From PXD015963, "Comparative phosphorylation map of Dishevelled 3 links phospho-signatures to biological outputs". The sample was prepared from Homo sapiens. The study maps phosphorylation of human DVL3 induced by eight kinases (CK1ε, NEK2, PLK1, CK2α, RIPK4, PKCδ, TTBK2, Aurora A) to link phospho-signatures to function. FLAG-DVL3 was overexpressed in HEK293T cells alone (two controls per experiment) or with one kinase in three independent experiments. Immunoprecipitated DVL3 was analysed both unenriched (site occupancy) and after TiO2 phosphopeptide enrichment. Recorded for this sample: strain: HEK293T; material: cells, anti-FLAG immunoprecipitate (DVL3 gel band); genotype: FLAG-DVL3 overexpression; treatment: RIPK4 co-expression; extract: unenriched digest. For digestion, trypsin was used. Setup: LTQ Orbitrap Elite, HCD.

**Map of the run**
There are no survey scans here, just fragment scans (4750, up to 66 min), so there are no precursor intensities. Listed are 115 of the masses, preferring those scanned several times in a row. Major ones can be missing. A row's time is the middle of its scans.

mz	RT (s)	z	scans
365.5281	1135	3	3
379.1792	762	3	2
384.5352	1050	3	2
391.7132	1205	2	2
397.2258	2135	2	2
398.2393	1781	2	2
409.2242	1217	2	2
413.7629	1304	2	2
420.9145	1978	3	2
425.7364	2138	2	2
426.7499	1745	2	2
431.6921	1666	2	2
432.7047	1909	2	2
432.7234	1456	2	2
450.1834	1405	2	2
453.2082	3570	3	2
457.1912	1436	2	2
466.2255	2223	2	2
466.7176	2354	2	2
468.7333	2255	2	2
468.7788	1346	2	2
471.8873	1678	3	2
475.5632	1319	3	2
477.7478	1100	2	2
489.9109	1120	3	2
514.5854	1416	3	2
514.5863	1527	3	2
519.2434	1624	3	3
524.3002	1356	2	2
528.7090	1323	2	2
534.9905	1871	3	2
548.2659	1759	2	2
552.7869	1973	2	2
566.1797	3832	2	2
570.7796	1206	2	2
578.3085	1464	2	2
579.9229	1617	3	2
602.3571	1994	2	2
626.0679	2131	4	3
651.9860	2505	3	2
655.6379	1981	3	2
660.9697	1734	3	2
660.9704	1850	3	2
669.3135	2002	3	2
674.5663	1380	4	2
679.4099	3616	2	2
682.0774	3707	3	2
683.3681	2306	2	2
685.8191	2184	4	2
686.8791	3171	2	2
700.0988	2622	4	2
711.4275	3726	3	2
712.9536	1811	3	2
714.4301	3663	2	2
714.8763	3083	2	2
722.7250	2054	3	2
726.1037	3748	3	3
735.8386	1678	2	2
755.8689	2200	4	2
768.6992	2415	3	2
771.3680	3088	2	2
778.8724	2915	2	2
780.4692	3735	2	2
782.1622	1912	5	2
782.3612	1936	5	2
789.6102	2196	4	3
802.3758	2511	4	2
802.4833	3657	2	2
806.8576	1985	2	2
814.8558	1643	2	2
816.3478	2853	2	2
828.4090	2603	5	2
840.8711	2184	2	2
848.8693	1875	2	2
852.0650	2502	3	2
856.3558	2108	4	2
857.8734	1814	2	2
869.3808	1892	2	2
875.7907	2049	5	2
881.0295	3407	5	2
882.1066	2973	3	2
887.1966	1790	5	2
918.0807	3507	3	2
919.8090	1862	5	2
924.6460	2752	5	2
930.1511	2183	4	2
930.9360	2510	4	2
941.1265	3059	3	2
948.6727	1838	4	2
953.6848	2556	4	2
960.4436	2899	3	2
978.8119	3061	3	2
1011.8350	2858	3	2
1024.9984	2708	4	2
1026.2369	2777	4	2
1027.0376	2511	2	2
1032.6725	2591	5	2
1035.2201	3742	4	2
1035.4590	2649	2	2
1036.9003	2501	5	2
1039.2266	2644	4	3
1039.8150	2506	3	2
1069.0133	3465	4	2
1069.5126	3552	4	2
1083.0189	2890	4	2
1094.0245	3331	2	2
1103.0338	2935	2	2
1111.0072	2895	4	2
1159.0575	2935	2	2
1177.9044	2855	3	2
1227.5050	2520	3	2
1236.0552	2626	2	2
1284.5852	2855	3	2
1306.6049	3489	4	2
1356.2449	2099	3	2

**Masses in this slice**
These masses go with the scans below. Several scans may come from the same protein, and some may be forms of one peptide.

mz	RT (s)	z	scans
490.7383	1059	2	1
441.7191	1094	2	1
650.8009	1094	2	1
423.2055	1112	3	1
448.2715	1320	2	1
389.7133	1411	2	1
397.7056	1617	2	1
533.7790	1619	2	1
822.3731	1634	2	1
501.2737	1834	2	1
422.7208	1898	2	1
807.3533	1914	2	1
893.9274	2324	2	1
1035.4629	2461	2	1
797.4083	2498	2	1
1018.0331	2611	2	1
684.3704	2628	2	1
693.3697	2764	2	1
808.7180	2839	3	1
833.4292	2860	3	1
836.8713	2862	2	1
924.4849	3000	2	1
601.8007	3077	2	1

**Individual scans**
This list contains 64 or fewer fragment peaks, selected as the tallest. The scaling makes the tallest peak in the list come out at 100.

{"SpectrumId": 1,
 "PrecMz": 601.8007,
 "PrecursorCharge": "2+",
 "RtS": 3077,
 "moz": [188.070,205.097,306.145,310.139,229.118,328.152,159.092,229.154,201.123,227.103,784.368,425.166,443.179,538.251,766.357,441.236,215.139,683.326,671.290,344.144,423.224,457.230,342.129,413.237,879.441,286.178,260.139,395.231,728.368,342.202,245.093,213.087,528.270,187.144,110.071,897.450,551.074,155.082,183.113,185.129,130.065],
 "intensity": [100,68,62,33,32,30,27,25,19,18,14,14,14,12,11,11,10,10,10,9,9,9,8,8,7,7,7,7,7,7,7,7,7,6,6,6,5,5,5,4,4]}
Best candidate: LDIDPETITW (secure, 99%)
Peak labels: 205.097 -> y1 | 306.145 -> y2 | 229.118 -> b2 | 342.202 -> b3 | 457.230 -> b4 | 683.326 -> b6 | 784.368 -> b7 | 897.450 -> b8 | 728.368 -> y6-H2O | 766.357 -> b7-H2O | 879.441 -> b8-H2O | 201.123 -> a2 | 187.144 -> internal TI-CO | 213.087 -> internal DP | 215.139 -> internal TI | 227.103 -> internal PE | 310.139 -> internal PET-H2O | 328.152 -> internal PET | 342.129 -> internal DPE | 344.144 -> internal DID | 441.236 -> internal PETI | 443.179 -> internal DPET | 159.092 -> Imm-W

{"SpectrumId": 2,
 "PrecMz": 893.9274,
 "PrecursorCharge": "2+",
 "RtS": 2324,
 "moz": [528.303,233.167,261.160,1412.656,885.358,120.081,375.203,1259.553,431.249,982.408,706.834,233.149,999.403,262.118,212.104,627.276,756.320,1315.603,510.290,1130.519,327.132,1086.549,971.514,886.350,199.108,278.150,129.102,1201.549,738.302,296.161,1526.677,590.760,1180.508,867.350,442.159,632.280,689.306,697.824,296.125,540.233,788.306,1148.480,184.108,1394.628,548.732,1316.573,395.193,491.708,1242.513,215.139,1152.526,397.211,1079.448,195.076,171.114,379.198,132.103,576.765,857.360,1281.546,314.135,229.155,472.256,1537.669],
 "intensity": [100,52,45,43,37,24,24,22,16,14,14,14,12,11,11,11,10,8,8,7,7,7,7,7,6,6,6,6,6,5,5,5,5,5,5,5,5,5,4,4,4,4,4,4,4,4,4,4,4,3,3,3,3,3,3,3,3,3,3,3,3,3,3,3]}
Best candidate: LFNPNDDGKEEPPTTL (secure, 99%)
Peak labels: 132.103 -> y1 | 233.149 -> y2 | 431.249 -> y4 | 528.303 -> y5 | 971.514 -> y9 | 1086.549 -> y10 | 1201.549 -> y11 | 1315.603 -> y12 | 1412.656 -> y13 | 706.834 -> y13 2+ | 1526.677 -> y14 | 261.160 -> b2 | 375.203 -> b3 | 472.256 -> b4 | 1130.519 -> b10 | 1259.553 -> b11 | 215.139 -> y2-H2O | 510.290 -> y5-H2O | 1394.628 -> y13-H2O | 697.824 -> y13-H2O 2+ | 1242.513 -> b11-NH3 | 1537.669 -> b14-NH3 | 233.167 -> a2 | 171.114 -> internal PT-CO | 184.108 -> internal NP-CO | 199.108 -> internal PT | 212.104 -> internal NP | 262.118 -> internal FN | 278.150 -> internal PPT-H2O | 296.161 -> internal PPT | 327.132 -> internal PND | 397.211 -> internal PPTT | 442.159 -> internal PNDD | 627.276 -> internal PNDDGK | 120.081 -> Imm-F

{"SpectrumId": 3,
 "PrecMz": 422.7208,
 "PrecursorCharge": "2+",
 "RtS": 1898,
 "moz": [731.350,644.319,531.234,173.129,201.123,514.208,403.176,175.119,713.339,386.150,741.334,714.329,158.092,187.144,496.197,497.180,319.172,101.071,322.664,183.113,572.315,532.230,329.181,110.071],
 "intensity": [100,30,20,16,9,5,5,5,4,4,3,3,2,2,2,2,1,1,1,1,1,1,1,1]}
Best candidate: LSGLC[+125.0477]AR (favoured, 65%); LSLGC[+125.0477]AR (outside chance, 15%); LSGLAC[+125.0477]R (outside chance, 5%)
The order of two neighbouring residues is in doubt.
Peak labels, taking the likeliest candidate: 175.119 -> y1 | 644.319 -> y5 | 322.664 -> y5 2+ | 731.350 -> y6 | 201.123 -> b2 | 158.092 -> y1-NH3 | 713.339 -> y6-H2O | 714.329 -> y6-NH3 | 183.113 -> b2-H2O | 173.129 -> a2

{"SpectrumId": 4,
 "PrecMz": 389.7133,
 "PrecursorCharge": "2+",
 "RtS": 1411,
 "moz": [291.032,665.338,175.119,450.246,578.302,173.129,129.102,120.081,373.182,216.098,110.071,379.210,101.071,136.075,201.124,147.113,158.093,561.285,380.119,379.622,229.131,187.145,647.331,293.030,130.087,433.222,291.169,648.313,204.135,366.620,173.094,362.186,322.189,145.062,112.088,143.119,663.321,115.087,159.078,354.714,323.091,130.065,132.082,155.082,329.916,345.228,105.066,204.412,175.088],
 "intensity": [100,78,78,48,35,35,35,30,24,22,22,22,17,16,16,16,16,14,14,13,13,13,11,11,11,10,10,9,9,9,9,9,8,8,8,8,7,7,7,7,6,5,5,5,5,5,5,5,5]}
Best candidate: LSQAGFR (secure, 99%)
Peak labels: 175.119 -> y1 | 322.189 -> y2 | 379.210 -> y3 | 450.246 -> y4 | 578.302 -> y5 | 665.338 -> y6 | 201.124 -> b2 | 158.093 -> y1-NH3 | 362.186 -> y3-NH3 | 433.222 -> y4-NH3 | 561.285 -> y5-NH3 | 647.331 -> y6-H2O | 648.313 -> y6-NH3 | 173.129 -> a2 | 216.098 -> internal SQ | 101.071 -> Imm-Q | 112.088 -> Imm-R-NH3 | 120.081 -> Imm-F

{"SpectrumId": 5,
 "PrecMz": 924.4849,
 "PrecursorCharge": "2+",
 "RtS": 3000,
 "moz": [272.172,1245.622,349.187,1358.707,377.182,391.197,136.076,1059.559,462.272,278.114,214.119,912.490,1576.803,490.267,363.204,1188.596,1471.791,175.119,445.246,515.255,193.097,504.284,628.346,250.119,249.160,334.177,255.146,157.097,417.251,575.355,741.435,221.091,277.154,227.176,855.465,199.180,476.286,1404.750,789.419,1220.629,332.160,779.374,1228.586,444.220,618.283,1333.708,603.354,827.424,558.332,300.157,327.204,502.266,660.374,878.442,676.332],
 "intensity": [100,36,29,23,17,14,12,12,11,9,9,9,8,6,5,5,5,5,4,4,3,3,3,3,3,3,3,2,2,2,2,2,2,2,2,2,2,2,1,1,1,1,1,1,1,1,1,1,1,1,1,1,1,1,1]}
Best candidate: VGGYILGEFGNLIAGDPR (secure, 99%)
Peak labels: 175.119 -> y1 | 272.172 -> y2 | 444.220 -> y4 | 515.255 -> y5 | 628.346 -> y6 | 741.435 -> y7 | 855.465 -> y8 | 912.490 -> y9 | 1059.559 -> y10 | 1188.596 -> y11 | 1245.622 -> y12 | 1358.707 -> y13 | 1471.791 -> y14 | 157.097 -> b2 | 214.119 -> b3 | 377.182 -> b4 | 490.267 -> b5 | 603.354 -> b6 | 660.374 -> b7 | 789.419 -> b8 | 1220.629 -> b12 | 1333.708 -> b13 | 1404.750 -> b14 | 1576.803 -> b16 | 255.146 -> y2-NH3 | 1228.586 -> y12-NH3 | 349.187 -> a4 | 462.272 -> a5 | 575.355 -> a6 | 193.097 -> internal GY-CO | 199.180 -> internal IL-CO | 221.091 -> internal GY | 227.176 -> internal IL | 249.160 -> internal YI-CO | 277.154 -> internal YI | 278.114 -> internal GGY | 300.157 -> internal LGE | 334.177 -> internal GYI | 391.197 -> internal GGYI | 136.076 -> Imm-Y

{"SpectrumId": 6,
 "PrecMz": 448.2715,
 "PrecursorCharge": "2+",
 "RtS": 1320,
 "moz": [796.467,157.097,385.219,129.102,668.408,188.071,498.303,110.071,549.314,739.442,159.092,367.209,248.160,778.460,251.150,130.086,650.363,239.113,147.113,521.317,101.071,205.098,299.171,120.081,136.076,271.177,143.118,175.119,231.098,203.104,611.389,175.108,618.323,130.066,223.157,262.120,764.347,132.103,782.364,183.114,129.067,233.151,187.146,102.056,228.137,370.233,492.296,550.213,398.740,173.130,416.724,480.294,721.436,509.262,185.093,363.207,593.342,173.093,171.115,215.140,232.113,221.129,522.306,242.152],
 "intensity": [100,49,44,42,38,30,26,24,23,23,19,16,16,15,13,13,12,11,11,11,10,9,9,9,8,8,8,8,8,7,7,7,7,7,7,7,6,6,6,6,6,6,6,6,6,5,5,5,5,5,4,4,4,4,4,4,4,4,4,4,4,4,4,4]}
Best candidate: VGAGIIHTK (secure, 99%)
Peak labels: 147.113 -> y1 | 248.160 -> y2 | 385.219 -> y3 | 498.303 -> y4 | 611.389 -> y5 | 668.408 -> y6 | 739.442 -> y7 | 796.467 -> y8 | 398.740 -> y8 2+ | 157.097 -> b2 | 228.137 -> b3 | 130.086 -> y1-NH3 | 367.209 -> y3-H2O | 480.294 -> y4-H2O | 721.436 -> y7-H2O | 778.460 -> y8-H2O | 129.102 -> a2 | 101.071 -> internal GA-CO | 129.067 -> internal GA | 143.118 -> internal GI-CO | 171.115 -> internal GI | 223.157 -> internal IH-CO | 239.113 -> internal HT | 242.152 -> internal AGI | 251.150 -> internal IH | 299.171 -> internal GAGI | 110.071 -> Imm-H

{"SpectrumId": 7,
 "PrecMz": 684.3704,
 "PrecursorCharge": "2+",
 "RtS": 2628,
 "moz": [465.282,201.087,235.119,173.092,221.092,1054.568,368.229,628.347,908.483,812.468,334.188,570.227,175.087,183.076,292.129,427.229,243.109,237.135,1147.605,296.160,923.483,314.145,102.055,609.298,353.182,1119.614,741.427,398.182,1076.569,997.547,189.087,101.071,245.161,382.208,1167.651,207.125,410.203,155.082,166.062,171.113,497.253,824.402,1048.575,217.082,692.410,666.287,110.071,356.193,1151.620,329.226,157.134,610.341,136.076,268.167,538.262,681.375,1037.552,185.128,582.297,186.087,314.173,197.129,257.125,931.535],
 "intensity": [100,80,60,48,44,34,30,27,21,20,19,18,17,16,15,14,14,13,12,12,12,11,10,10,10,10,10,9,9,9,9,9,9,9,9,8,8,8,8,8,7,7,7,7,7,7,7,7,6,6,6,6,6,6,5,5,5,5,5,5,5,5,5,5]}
Best candidate: EALGGQALYPHVL (secure, 99%)
Peak labels: 368.229 -> y3 | 465.282 -> y4 | 628.347 -> y5 | 741.427 -> y6 | 812.468 -> y7 | 997.547 -> y9 | 1054.568 -> y10 | 1167.651 -> y11 | 201.087 -> b2 | 314.173 -> b3 | 183.076 -> b2-H2O | 296.160 -> b3-H2O | 353.182 -> b4-H2O | 410.203 -> b5-H2O | 538.262 -> b6-H2O | 609.298 -> b7-H2O | 102.055 -> a1 | 173.092 -> a2 | 157.134 -> internal AL-CO | 171.113 -> internal LG | 185.128 -> internal AL | 186.087 -> internal GQ | 207.125 -> internal PH-CO | 235.119 -> internal PH | 237.135 -> internal HV | 243.109 -> internal GGQ | 257.125 -> internal GQA | 314.145 -> internal GGQA | 334.188 -> internal PHV | 356.193 -> internal LGGQ | 398.182 -> internal YPH | 497.253 -> internal YPHV | 101.071 -> Imm-Q | 110.071 -> Imm-H | 136.076 -> Imm-Y

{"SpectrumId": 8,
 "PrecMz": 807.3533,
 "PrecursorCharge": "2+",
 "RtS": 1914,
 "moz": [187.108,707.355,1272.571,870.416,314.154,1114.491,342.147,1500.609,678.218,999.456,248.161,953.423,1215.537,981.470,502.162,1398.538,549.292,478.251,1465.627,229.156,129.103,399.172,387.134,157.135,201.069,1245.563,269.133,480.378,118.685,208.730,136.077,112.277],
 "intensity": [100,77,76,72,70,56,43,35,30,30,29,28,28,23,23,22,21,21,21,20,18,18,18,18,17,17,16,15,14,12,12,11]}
Best candidate: LC[+125.0477]GTDEYGTATETK (probable, 90%)
Peak labels: 248.161 -> y2 | 478.251 -> y4 | 549.292 -> y5 | 707.355 -> y7 | 870.416 -> y8 | 999.456 -> y9 | 1114.491 -> y10 | 1215.537 -> y11 | 1272.571 -> y12 | 1500.609 -> y13 | 342.147 -> b2 | 399.172 -> b3 | 129.103 -> y1-H2O | 981.470 -> y9-H2O | 314.154 -> a2 | 387.134 -> internal C[+125.0477]GT | 502.162 -> internal C[+125.0477]GTD | 136.077 -> Imm-Y

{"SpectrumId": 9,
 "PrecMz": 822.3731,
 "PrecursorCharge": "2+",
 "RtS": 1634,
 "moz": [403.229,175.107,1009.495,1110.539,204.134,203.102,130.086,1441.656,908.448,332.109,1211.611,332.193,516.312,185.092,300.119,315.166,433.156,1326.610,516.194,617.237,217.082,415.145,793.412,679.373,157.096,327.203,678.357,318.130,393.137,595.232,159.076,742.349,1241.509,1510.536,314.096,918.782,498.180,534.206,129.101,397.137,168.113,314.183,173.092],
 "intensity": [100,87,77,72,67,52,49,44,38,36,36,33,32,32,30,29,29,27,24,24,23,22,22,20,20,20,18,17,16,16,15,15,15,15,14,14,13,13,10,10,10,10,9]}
Best candidate: TTDDTTTDNYIAQGK (secure, 99%)
Peak labels: 204.134 -> y2 | 332.193 -> y3 | 403.229 -> y4 | 516.312 -> y5 | 679.373 -> y6 | 793.412 -> y7 | 908.448 -> y8 | 1009.495 -> y9 | 1110.539 -> y10 | 1326.610 -> y12 | 1441.656 -> y13 | 203.102 -> b2 | 318.130 -> b3 | 433.156 -> b4 | 534.206 -> b5 | 1241.509 -> b11 | 129.101 -> y1-H2O | 130.086 -> y1-NH3 | 314.183 -> y3-H2O | 315.166 -> y3-NH3 | 185.092 -> b2-H2O | 300.119 -> b3-H2O | 415.145 -> b4-H2O | 516.194 -> b5-H2O | 617.237 -> b6-H2O | 175.107 -> a2 | 217.082 -> internal TD | 314.096 -> internal TDD-H2O | 332.109 -> internal TDD | 393.137 -> internal DNY

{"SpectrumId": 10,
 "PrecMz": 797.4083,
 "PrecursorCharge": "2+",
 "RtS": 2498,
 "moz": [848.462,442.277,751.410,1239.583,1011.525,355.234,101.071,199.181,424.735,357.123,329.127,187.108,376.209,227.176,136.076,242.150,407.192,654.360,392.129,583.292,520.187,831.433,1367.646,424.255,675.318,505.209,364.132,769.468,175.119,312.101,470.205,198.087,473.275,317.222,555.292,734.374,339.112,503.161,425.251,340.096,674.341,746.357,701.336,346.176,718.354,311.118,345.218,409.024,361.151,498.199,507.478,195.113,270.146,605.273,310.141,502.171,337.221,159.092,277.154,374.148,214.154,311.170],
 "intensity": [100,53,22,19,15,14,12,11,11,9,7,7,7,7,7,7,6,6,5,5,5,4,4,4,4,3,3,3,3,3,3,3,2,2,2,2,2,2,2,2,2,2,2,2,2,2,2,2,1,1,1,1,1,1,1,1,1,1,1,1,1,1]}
Best candidate: LLQC[+125.0477]YPPPDPAVR (probable, 90%)
Peak labels: 175.119 -> y1 | 442.277 -> y4 | 654.360 -> y6 | 751.410 -> y7 | 376.209 -> y7 2+ | 848.462 -> y8 | 424.735 -> y8 2+ | 1011.525 -> y9 | 1239.583 -> y10 | 1367.646 -> y11 | 227.176 -> b2 | 355.234 -> b3 | 583.292 -> b4 | 746.357 -> b5 | 425.251 -> y4-NH3 | 831.433 -> y8-NH3 | 675.318 -> y11-H2O 2+ | 337.221 -> b3-H2O | 199.181 -> a2 | 555.292 -> a4 | 195.113 -> internal PP | 214.154 -> internal LQ-CO | 242.150 -> internal LQ | 310.141 -> internal PPD | 329.127 -> internal QC[+125.0477]-CO | 357.123 -> internal QC[+125.0477] | 364.132 -> internal C[+125.0477]Y-CO | 392.129 -> internal C[+125.0477]Y | 407.192 -> internal PPPD | 470.205 -> internal LQC[+125.0477] | 520.187 -> internal QC[+125.0477]Y | 101.071 -> Imm-Q | 136.076 -> Imm-Y

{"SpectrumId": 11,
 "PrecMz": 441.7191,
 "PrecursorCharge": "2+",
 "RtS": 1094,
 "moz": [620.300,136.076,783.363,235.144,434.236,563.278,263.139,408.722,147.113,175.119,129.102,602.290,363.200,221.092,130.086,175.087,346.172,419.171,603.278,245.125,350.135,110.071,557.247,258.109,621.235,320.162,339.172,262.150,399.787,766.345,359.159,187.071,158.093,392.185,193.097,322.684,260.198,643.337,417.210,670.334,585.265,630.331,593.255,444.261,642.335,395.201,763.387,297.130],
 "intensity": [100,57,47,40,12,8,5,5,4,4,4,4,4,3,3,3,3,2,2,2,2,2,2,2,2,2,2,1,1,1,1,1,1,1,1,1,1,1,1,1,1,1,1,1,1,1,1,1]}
Best candidate: VYGEATSR (secure, 99%)
Peak labels: 175.119 -> y1 | 262.150 -> y2 | 363.200 -> y3 | 434.236 -> y4 | 563.278 -> y5 | 620.300 -> y6 | 783.363 -> y7 | 392.185 -> y7 2+ | 263.139 -> b2 | 320.162 -> b3 | 158.093 -> y1-NH3 | 346.172 -> y3-NH3 | 417.210 -> y4-NH3 | 602.290 -> y6-H2O | 603.278 -> b6-H2O | 235.144 -> a2 | 187.071 -> internal GE | 193.097 -> internal YG-CO | 221.092 -> internal YG | 258.109 -> internal GEA | 350.135 -> internal YGE | 359.159 -> internal GEAT | 136.076 -> Imm-Y

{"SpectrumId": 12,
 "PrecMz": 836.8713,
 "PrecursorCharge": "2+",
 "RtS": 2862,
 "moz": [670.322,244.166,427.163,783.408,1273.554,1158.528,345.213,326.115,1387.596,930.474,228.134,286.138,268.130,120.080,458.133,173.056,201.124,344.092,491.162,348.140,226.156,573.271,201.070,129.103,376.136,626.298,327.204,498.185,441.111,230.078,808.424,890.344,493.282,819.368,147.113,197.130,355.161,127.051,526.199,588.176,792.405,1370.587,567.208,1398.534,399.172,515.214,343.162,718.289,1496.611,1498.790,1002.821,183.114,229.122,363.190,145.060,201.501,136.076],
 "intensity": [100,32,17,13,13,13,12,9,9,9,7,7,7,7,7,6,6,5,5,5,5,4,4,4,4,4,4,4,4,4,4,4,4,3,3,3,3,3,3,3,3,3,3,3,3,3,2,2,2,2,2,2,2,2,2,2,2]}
Best candidate: GDLNDC[+125.0477]FIPC[+125.0477]TPK (probable, 90%)
Peak labels: 147.113 -> y1 | 244.166 -> y2 | 345.213 -> y3 | 573.271 -> y4 | 670.322 -> y5 | 783.408 -> y6 | 930.474 -> y7 | 1158.528 -> y8 | 1273.554 -> y9 | 1387.596 -> y10 | 173.056 -> b2 | 286.138 -> b3 | 515.214 -> b5 | 890.344 -> b7 | 129.103 -> y1-H2O | 226.156 -> y2-H2O | 327.204 -> y3-H2O | 1370.587 -> y10-NH3 | 268.130 -> b3-H2O | 498.185 -> b5-NH3 | 145.060 -> a2 | 228.134 -> internal LN | 230.078 -> internal ND | 326.115 -> internal PC[+125.0477] | 343.162 -> internal DLN | 344.092 -> internal DC[+125.0477] | 348.140 -> internal C[+125.0477]F-CO | 376.136 -> internal C[+125.0477]F | 427.163 -> internal PC[+125.0477]T | 458.133 -> internal NDC[+125.0477] | 491.162 -> internal DC[+125.0477]F | 120.080 -> Imm-F

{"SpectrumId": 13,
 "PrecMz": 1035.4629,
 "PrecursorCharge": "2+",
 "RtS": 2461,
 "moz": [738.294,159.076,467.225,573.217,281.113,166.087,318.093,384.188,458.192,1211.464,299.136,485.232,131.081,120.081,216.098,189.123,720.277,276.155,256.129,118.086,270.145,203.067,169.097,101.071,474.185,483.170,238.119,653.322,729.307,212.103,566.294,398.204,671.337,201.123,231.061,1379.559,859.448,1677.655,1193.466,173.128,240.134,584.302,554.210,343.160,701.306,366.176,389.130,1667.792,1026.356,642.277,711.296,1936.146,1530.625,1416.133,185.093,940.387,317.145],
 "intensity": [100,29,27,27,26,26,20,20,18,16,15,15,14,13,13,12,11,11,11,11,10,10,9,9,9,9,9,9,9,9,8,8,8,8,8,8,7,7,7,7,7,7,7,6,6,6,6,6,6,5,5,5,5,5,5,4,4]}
Best candidate: unidentified

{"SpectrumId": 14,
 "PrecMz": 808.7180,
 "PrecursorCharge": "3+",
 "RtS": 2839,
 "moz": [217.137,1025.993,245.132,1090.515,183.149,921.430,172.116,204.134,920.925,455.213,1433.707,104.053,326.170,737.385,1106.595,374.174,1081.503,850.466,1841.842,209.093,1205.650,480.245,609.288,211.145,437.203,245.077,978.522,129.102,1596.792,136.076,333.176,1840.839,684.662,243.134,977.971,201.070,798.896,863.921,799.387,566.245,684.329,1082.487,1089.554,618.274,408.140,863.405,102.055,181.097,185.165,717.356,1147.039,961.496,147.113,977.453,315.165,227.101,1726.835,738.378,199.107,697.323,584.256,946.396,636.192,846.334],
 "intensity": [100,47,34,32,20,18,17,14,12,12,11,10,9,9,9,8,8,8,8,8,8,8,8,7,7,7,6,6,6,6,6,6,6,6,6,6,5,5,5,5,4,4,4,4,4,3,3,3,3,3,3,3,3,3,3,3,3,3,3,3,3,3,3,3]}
Best candidate: MIEPIDEYC[+125.0477]VQQLKEFEGK (probable, 90%)
Peak labels: 147.113 -> y1 | 204.134 -> y2 | 333.176 -> y3 | 480.245 -> y4 | 609.288 -> y5 | 737.385 -> y6 | 850.466 -> y7 | 978.522 -> y8 | 1205.650 -> y10 | 1433.707 -> y11 | 717.356 -> y11 2+ | 798.896 -> y12 2+ | 863.405 -> y13 2+ | 1840.839 -> y14 | 920.925 -> y14 2+ | 1025.993 -> y16 2+ | 684.329 -> y16 3+ | 1090.515 -> y17 2+ | 245.132 -> b2 | 374.174 -> b3 | 129.102 -> y1-H2O | 315.165 -> y3-H2O | 961.496 -> y8-NH3 | 1089.554 -> y9-NH3 | 1081.503 -> y17-H2O 2+ | 217.137 -> a2 | 183.149 -> internal PI-CO | 199.107 -> internal EP-CO | 209.093 -> internal EP-H2O | 211.145 -> internal PI | 227.101 -> internal EP | 243.134 -> internal IE | 245.077 -> internal DE | 326.170 -> internal PID | 408.140 -> internal DEY | 455.213 -> internal EPID | 618.274 -> internal PIDEY | 636.192 -> internal DEYC[+125.0477] | 846.334 -> internal PIDEYC[+125.0477] | 102.055 -> Imm-E | 104.053 -> Imm-M | 136.076 -> Imm-Y | 684.662 -> y16 3+ 13C | 921.430 -> y14 2+ 13C | 1841.842 -> y14 13C

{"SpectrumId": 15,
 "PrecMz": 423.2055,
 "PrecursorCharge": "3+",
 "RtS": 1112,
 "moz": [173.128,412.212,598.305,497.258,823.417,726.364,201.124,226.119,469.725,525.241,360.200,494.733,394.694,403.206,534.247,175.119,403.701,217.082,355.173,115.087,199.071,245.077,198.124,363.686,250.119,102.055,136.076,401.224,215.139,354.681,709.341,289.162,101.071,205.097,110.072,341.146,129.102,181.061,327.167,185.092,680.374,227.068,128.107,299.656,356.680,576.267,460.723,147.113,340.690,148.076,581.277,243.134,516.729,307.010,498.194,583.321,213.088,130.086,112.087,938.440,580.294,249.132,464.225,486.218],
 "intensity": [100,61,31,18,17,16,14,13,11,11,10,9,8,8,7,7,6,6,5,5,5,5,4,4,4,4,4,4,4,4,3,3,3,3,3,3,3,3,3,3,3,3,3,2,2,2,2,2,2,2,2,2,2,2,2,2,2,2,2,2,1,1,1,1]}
Best candidate: none found

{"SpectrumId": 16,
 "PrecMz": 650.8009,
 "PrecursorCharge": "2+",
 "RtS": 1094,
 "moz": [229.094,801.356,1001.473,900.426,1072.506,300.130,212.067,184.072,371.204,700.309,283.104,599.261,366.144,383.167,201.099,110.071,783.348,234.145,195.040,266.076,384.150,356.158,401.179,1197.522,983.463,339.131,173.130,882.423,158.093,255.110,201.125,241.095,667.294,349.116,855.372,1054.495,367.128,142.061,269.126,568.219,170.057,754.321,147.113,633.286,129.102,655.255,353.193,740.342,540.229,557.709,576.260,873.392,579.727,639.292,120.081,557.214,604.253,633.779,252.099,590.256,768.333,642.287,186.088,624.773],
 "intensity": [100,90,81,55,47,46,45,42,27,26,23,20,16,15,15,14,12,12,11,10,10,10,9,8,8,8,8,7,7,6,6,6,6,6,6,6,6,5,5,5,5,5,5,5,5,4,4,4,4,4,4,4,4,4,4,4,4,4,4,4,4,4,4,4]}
Best candidate: NNATVTTC[+125.0477]HSK (probable, 90%)
Peak labels: 147.113 -> y1 | 234.145 -> y2 | 371.204 -> y3 | 599.261 -> y4 | 700.309 -> y5 | 801.356 -> y6 | 900.426 -> y7 | 1001.473 -> y8 | 1072.506 -> y9 | 229.094 -> b2 | 300.130 -> b3 | 401.179 -> b4 | 129.102 -> y1-H2O | 353.193 -> y3-H2O | 783.348 -> y6-H2O | 882.423 -> y7-H2O | 983.463 -> y8-H2O | 1054.495 -> y9-H2O | 212.067 -> b2-NH3 | 283.104 -> b3-NH3 | 383.167 -> b4-H2O | 384.150 -> b4-NH3 | 201.099 -> a2 | 642.287 -> precursor-NH3 2+ | 158.093 -> internal NA-CO | 173.130 -> internal TV-CO | 186.088 -> internal NA | 201.125 -> internal TV | 568.219 -> internal TTC[+125.0477]H | 110.071 -> Imm-H

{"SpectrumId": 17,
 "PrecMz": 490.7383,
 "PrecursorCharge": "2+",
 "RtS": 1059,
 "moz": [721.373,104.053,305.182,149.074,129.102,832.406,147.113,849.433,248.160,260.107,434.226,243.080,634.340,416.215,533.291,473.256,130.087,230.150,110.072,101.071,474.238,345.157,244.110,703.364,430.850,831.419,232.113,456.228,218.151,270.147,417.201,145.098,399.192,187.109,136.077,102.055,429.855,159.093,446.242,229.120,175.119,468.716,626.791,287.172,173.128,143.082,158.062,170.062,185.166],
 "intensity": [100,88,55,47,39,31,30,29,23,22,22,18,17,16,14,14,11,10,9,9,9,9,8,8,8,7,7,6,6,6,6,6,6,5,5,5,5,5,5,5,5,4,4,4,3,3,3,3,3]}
Best candidate: MQSTVESAK (secure, 99%)
Peak labels: 147.113 -> y1 | 218.151 -> y2 | 305.182 -> y3 | 434.226 -> y4 | 533.291 -> y5 | 634.340 -> y6 | 721.373 -> y7 | 849.433 -> y8 | 260.107 -> b2 | 129.102 -> y1-H2O | 130.087 -> y1-NH3 | 287.172 -> y3-H2O | 416.215 -> y4-H2O | 417.201 -> y4-NH3 | 703.364 -> y7-H2O | 831.419 -> y8-H2O | 832.406 -> y8-NH3 | 243.080 -> b2-NH3 | 232.113 -> a2 | 229.120 -> internal VE | 101.071 -> Imm-Q | 102.055 -> Imm-E | 104.053 -> Imm-M

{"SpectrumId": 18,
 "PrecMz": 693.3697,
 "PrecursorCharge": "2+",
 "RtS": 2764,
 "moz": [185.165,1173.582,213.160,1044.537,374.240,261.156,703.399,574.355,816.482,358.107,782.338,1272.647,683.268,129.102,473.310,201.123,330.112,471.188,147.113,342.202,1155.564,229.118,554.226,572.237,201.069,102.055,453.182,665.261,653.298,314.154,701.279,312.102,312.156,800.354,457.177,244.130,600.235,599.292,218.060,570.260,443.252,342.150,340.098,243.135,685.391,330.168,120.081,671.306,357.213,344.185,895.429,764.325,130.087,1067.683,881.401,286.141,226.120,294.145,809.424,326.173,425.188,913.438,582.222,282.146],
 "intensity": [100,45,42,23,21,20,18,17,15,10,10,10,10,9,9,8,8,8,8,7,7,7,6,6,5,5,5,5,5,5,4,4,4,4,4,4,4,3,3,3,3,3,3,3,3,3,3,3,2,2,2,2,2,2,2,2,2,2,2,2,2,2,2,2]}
Best candidate: LVEC[+125.0477]LETVLNK (probable, 90%)
Peak labels: 147.113 -> y1 | 261.156 -> y2 | 374.240 -> y3 | 473.310 -> y4 | 574.355 -> y5 | 703.399 -> y6 | 816.482 -> y7 | 1044.537 -> y8 | 1173.582 -> y9 | 1272.647 -> y10 | 213.160 -> b2 | 342.202 -> b3 | 570.260 -> b4 | 913.438 -> b7 | 129.102 -> y1-H2O | 130.087 -> y1-NH3 | 244.130 -> y2-NH3 | 357.213 -> y3-NH3 | 685.391 -> y6-H2O | 1155.564 -> y9-H2O | 895.429 -> b7-H2O | 185.165 -> a2 | 201.123 -> internal TV | 229.118 -> internal VE | 243.135 -> internal LE | 312.156 -> internal ETV-H2O | 314.154 -> internal C[+125.0477]L-CO | 326.173 -> internal LET-H2O | 330.112 -> internal EC[+125.0477]-CO | 330.168 -> internal ETV | 340.098 -> internal EC[+125.0477]-H2O | 342.150 -> internal C[+125.0477]L | 344.185 -> internal LET | 358.107 -> internal EC[+125.0477] | 443.252 -> internal LETV | 453.182 -> internal EC[+125.0477]L-H2O | 457.177 -> internal VEC[+125.0477] | 471.188 -> internal EC[+125.0477]L | 572.237 -> internal C[+125.0477]LET | 600.235 -> internal EC[+125.0477]LE | 102.055 -> Imm-E

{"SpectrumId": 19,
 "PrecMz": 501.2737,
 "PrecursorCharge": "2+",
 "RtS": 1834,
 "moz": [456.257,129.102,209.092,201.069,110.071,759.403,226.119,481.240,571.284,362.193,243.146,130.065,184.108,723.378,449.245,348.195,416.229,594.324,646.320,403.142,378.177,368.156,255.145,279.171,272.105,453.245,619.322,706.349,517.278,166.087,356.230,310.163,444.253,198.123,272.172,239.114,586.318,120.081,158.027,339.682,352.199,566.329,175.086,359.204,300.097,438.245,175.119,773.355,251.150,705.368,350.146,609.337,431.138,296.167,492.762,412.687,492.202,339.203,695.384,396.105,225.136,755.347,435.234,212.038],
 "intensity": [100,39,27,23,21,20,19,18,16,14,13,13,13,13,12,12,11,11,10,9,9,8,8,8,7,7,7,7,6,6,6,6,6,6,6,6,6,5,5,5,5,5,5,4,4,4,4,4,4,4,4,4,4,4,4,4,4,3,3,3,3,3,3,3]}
Best candidate: NKIETHLF (secure, 99%)
Peak labels: 166.087 -> y1 | 279.171 -> y2 | 416.229 -> y3 | 517.278 -> y4 | 646.320 -> y5 | 759.403 -> y6 | 444.253 -> y7 2+ | 243.146 -> b2 | 356.230 -> b3 | 586.318 -> b5 | 723.378 -> b6 | 362.193 -> b6 2+ | 225.136 -> b2-H2O | 226.119 -> b2-NH3 | 339.203 -> b3-NH3 | 705.368 -> b6-H2O | 706.349 -> b6-NH3 | 695.384 -> a6 | 492.762 -> precursor-NH3 2+ | 350.146 -> internal ETH-H2O | 352.199 -> internal THL | 368.156 -> internal ETH | 481.240 -> internal IETH | 110.071 -> Imm-H | 120.081 -> Imm-F

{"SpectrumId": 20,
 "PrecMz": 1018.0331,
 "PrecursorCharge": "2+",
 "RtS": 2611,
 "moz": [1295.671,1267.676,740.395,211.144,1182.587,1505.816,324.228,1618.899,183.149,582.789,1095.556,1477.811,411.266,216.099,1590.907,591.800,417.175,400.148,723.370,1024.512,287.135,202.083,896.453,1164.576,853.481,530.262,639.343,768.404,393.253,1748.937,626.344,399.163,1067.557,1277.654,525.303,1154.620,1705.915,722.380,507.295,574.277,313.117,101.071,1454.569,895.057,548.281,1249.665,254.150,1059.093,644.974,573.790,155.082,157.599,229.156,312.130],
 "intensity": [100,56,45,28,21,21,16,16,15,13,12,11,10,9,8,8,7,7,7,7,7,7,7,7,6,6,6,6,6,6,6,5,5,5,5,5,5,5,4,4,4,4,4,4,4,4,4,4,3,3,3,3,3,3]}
Best candidate: unassigned

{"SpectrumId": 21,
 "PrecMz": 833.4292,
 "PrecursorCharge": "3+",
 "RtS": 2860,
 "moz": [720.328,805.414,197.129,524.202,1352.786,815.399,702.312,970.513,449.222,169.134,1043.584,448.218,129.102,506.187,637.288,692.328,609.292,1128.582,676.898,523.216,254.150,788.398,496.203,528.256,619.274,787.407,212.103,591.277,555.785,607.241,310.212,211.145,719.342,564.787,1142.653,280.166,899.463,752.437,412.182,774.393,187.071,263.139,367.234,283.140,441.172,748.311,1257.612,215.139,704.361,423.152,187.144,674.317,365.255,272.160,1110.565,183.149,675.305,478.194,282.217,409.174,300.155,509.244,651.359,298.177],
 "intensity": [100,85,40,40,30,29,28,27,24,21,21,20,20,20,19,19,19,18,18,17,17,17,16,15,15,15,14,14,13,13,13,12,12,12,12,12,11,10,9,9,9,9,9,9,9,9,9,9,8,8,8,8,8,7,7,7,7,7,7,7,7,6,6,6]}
Best candidate: DAIKPNLM(ox)QTLEGTPVFVHAGPF (probable, 90%)
Peak labels: 263.139 -> y2 | 528.256 -> y5 | 774.393 -> y7 | 970.513 -> y9 | 187.071 -> b2 | 300.155 -> b3 | 899.463 -> b8 | 564.787 -> b10 2+ | 254.150 -> b5-H2O 2+ | 1110.565 -> b10-H2O | 555.785 -> b10-H2O 2+ | 272.160 -> a3

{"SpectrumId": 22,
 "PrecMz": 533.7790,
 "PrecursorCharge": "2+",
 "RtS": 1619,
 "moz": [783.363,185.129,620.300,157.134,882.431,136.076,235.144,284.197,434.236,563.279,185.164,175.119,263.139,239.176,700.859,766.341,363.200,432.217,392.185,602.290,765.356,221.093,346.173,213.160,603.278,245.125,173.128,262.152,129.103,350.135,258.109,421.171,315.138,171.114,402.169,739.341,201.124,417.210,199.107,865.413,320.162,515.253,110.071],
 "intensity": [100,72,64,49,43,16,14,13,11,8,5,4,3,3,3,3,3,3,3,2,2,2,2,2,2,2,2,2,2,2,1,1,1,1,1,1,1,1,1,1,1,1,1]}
Relative to scan 11, the neutral mass is about 184.12 Da heavier. Recurring here: that scan's y1, y2, y3, y4, y5, y6, y7 and y7 2+.
Best candidate: ALVYGEATSR (secure, 99%)
Peak labels: 175.119 -> y1 | 262.152 -> y2 | 363.200 -> y3 | 434.236 -> y4 | 563.279 -> y5 | 620.300 -> y6 | 783.363 -> y7 | 392.185 -> y7 2+ | 882.431 -> y8 | 185.129 -> b2 | 284.197 -> b3 | 245.125 -> y2-NH3 | 346.173 -> y3-NH3 | 417.210 -> y4-NH3 | 602.290 -> y6-H2O | 603.278 -> y6-NH3 | 765.356 -> y7-H2O | 766.341 -> y7-NH3 | 865.413 -> y8-NH3 | 157.134 -> a2 | 185.164 -> internal LV-CO | 213.160 -> internal LV | 221.093 -> internal YG | 235.144 -> internal VY-CO | 258.109 -> internal GEA | 263.139 -> internal VY | 320.162 -> internal VYG | 350.135 -> internal YGE | 421.171 -> internal YGEA | 136.076 -> Imm-Y

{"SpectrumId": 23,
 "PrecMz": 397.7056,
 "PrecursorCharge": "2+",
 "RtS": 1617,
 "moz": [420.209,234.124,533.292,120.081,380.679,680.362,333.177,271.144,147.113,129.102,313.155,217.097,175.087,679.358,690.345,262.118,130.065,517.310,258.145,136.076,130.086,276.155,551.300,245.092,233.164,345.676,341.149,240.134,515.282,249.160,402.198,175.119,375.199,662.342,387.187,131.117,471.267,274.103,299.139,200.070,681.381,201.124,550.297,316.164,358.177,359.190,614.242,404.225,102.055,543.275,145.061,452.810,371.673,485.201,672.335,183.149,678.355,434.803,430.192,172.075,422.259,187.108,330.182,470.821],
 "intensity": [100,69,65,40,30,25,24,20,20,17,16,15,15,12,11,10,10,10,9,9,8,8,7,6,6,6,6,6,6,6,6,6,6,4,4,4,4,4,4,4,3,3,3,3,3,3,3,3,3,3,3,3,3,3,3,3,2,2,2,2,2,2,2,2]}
Best candidate: NFLSGEK (secure, 99%)
Peak labels: 147.113 -> y1 | 276.155 -> y2 | 333.177 -> y3 | 420.209 -> y4 | 533.292 -> y5 | 680.362 -> y6 | 262.118 -> b2 | 375.199 -> b3 | 129.102 -> y1-H2O | 130.086 -> y1-NH3 | 258.145 -> y2-H2O | 402.198 -> y4-H2O | 515.282 -> y5-H2O | 245.092 -> b2-NH3 | 358.177 -> b3-NH3 | 234.124 -> a2 | 145.061 -> internal SG | 201.124 -> internal LS | 274.103 -> internal SGE | 387.187 -> internal LSGE | 102.055 -> Imm-E | 120.081 -> Imm-F

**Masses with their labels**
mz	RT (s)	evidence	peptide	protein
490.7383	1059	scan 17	MQSTVESAK	MTHFD1
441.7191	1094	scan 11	VYGEATSR	CA2 of Bos taurus, a contaminant
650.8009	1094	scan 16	NNATVTTC[+125.0477]HSK	MTHFD1
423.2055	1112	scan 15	unassigned	-
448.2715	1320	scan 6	VGAGIIHTK	AP2A2
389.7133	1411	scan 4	LSQAGFR	TRMT1L
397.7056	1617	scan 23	NFLSGEK	NAA15
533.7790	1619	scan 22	ALVYGEATSR	CA2 of Bos taurus, a contaminant
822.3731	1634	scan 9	TTDDTTTDNYIAQGK	TRMT1L
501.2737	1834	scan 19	NKIETHLF	NAA15
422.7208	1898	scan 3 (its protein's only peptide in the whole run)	LSGLC[+125.0477]AR (uncertain)	DANCR (or a close relative), if the peptide is right (rests on one peptide)
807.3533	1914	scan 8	LC[+125.0477]GTDEYGTATETK	MARS1
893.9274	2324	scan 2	LFNPNDDGKEEPPTTL	NAA15
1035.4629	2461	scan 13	unassigned	-
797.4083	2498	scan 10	LLQC[+125.0477]YPPPDPAVR	AP2A2
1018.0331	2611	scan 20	unassigned	-
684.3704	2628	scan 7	EALGGQALYPHVL	HNRNPUL1
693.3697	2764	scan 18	LVEC[+125.0477]LETVLNK	AP2A1
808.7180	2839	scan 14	MIEPIDEYC[+125.0477]VQQLKEFEGK	HSP90AA1
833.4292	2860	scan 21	DAIKPNLM(ox)QTLEGTPVFVHAGPF	MTHFD1 (or a close relative)
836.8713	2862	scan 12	GDLNDC[+125.0477]FIPC[+125.0477]TPK	MTHFD1
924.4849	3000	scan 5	VGGYILGEFGNLIAGDPR	AP2A1 (or a close relative)
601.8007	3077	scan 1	LDIDPETITW	MTHFD1

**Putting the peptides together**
- Scans 1, 12, 16, 17 and 21: 5 peptides of C-1-tetrahydrofolate synthase, cytoplasmic (MTHFD1, P11586). These scans cover residues 138-150, 188-198, 284-292, 521-530 and 617-639 of its 935 residues. 1 of the peptides could also come from a close relative.
- Scans 2, 19 and 23: 3 peptides of N-alpha-acetyltransferase 15, NatA auxiliary subunit (NAA15, Q9BXJ9). These scans cover residues 299-305, 358-373 and 670-677 of its 866 residues.
- Scans 4 and 9: 2 peptides of tRNA (guanine(27)-N(2))-dimethyltransferase (TRMT1L, Q7Z2T5). These scans cover residues 595-609 and 658-664 of its 733 residues.
- Scans 5 and 18: 2 peptides of AP-2 complex subunit alpha-1 (AP2A1, O95782). These scans cover residues 280-290 and 499-516 of its 977 residues. 1 of the peptides could also come from a close relative.
- Scans 6 and 10: 2 peptides of AP-2 complex subunit alpha-2 (AP2A2, O94973). These scans cover residues 264-276 and 889-897 of its 939 residues.
- Scans 11 and 22: 2 peptides of Carbonic anhydrase 2 (CA2, P00921, Bos taurus), a common contaminant. These scans cover residues 48-57 of its 260 residues.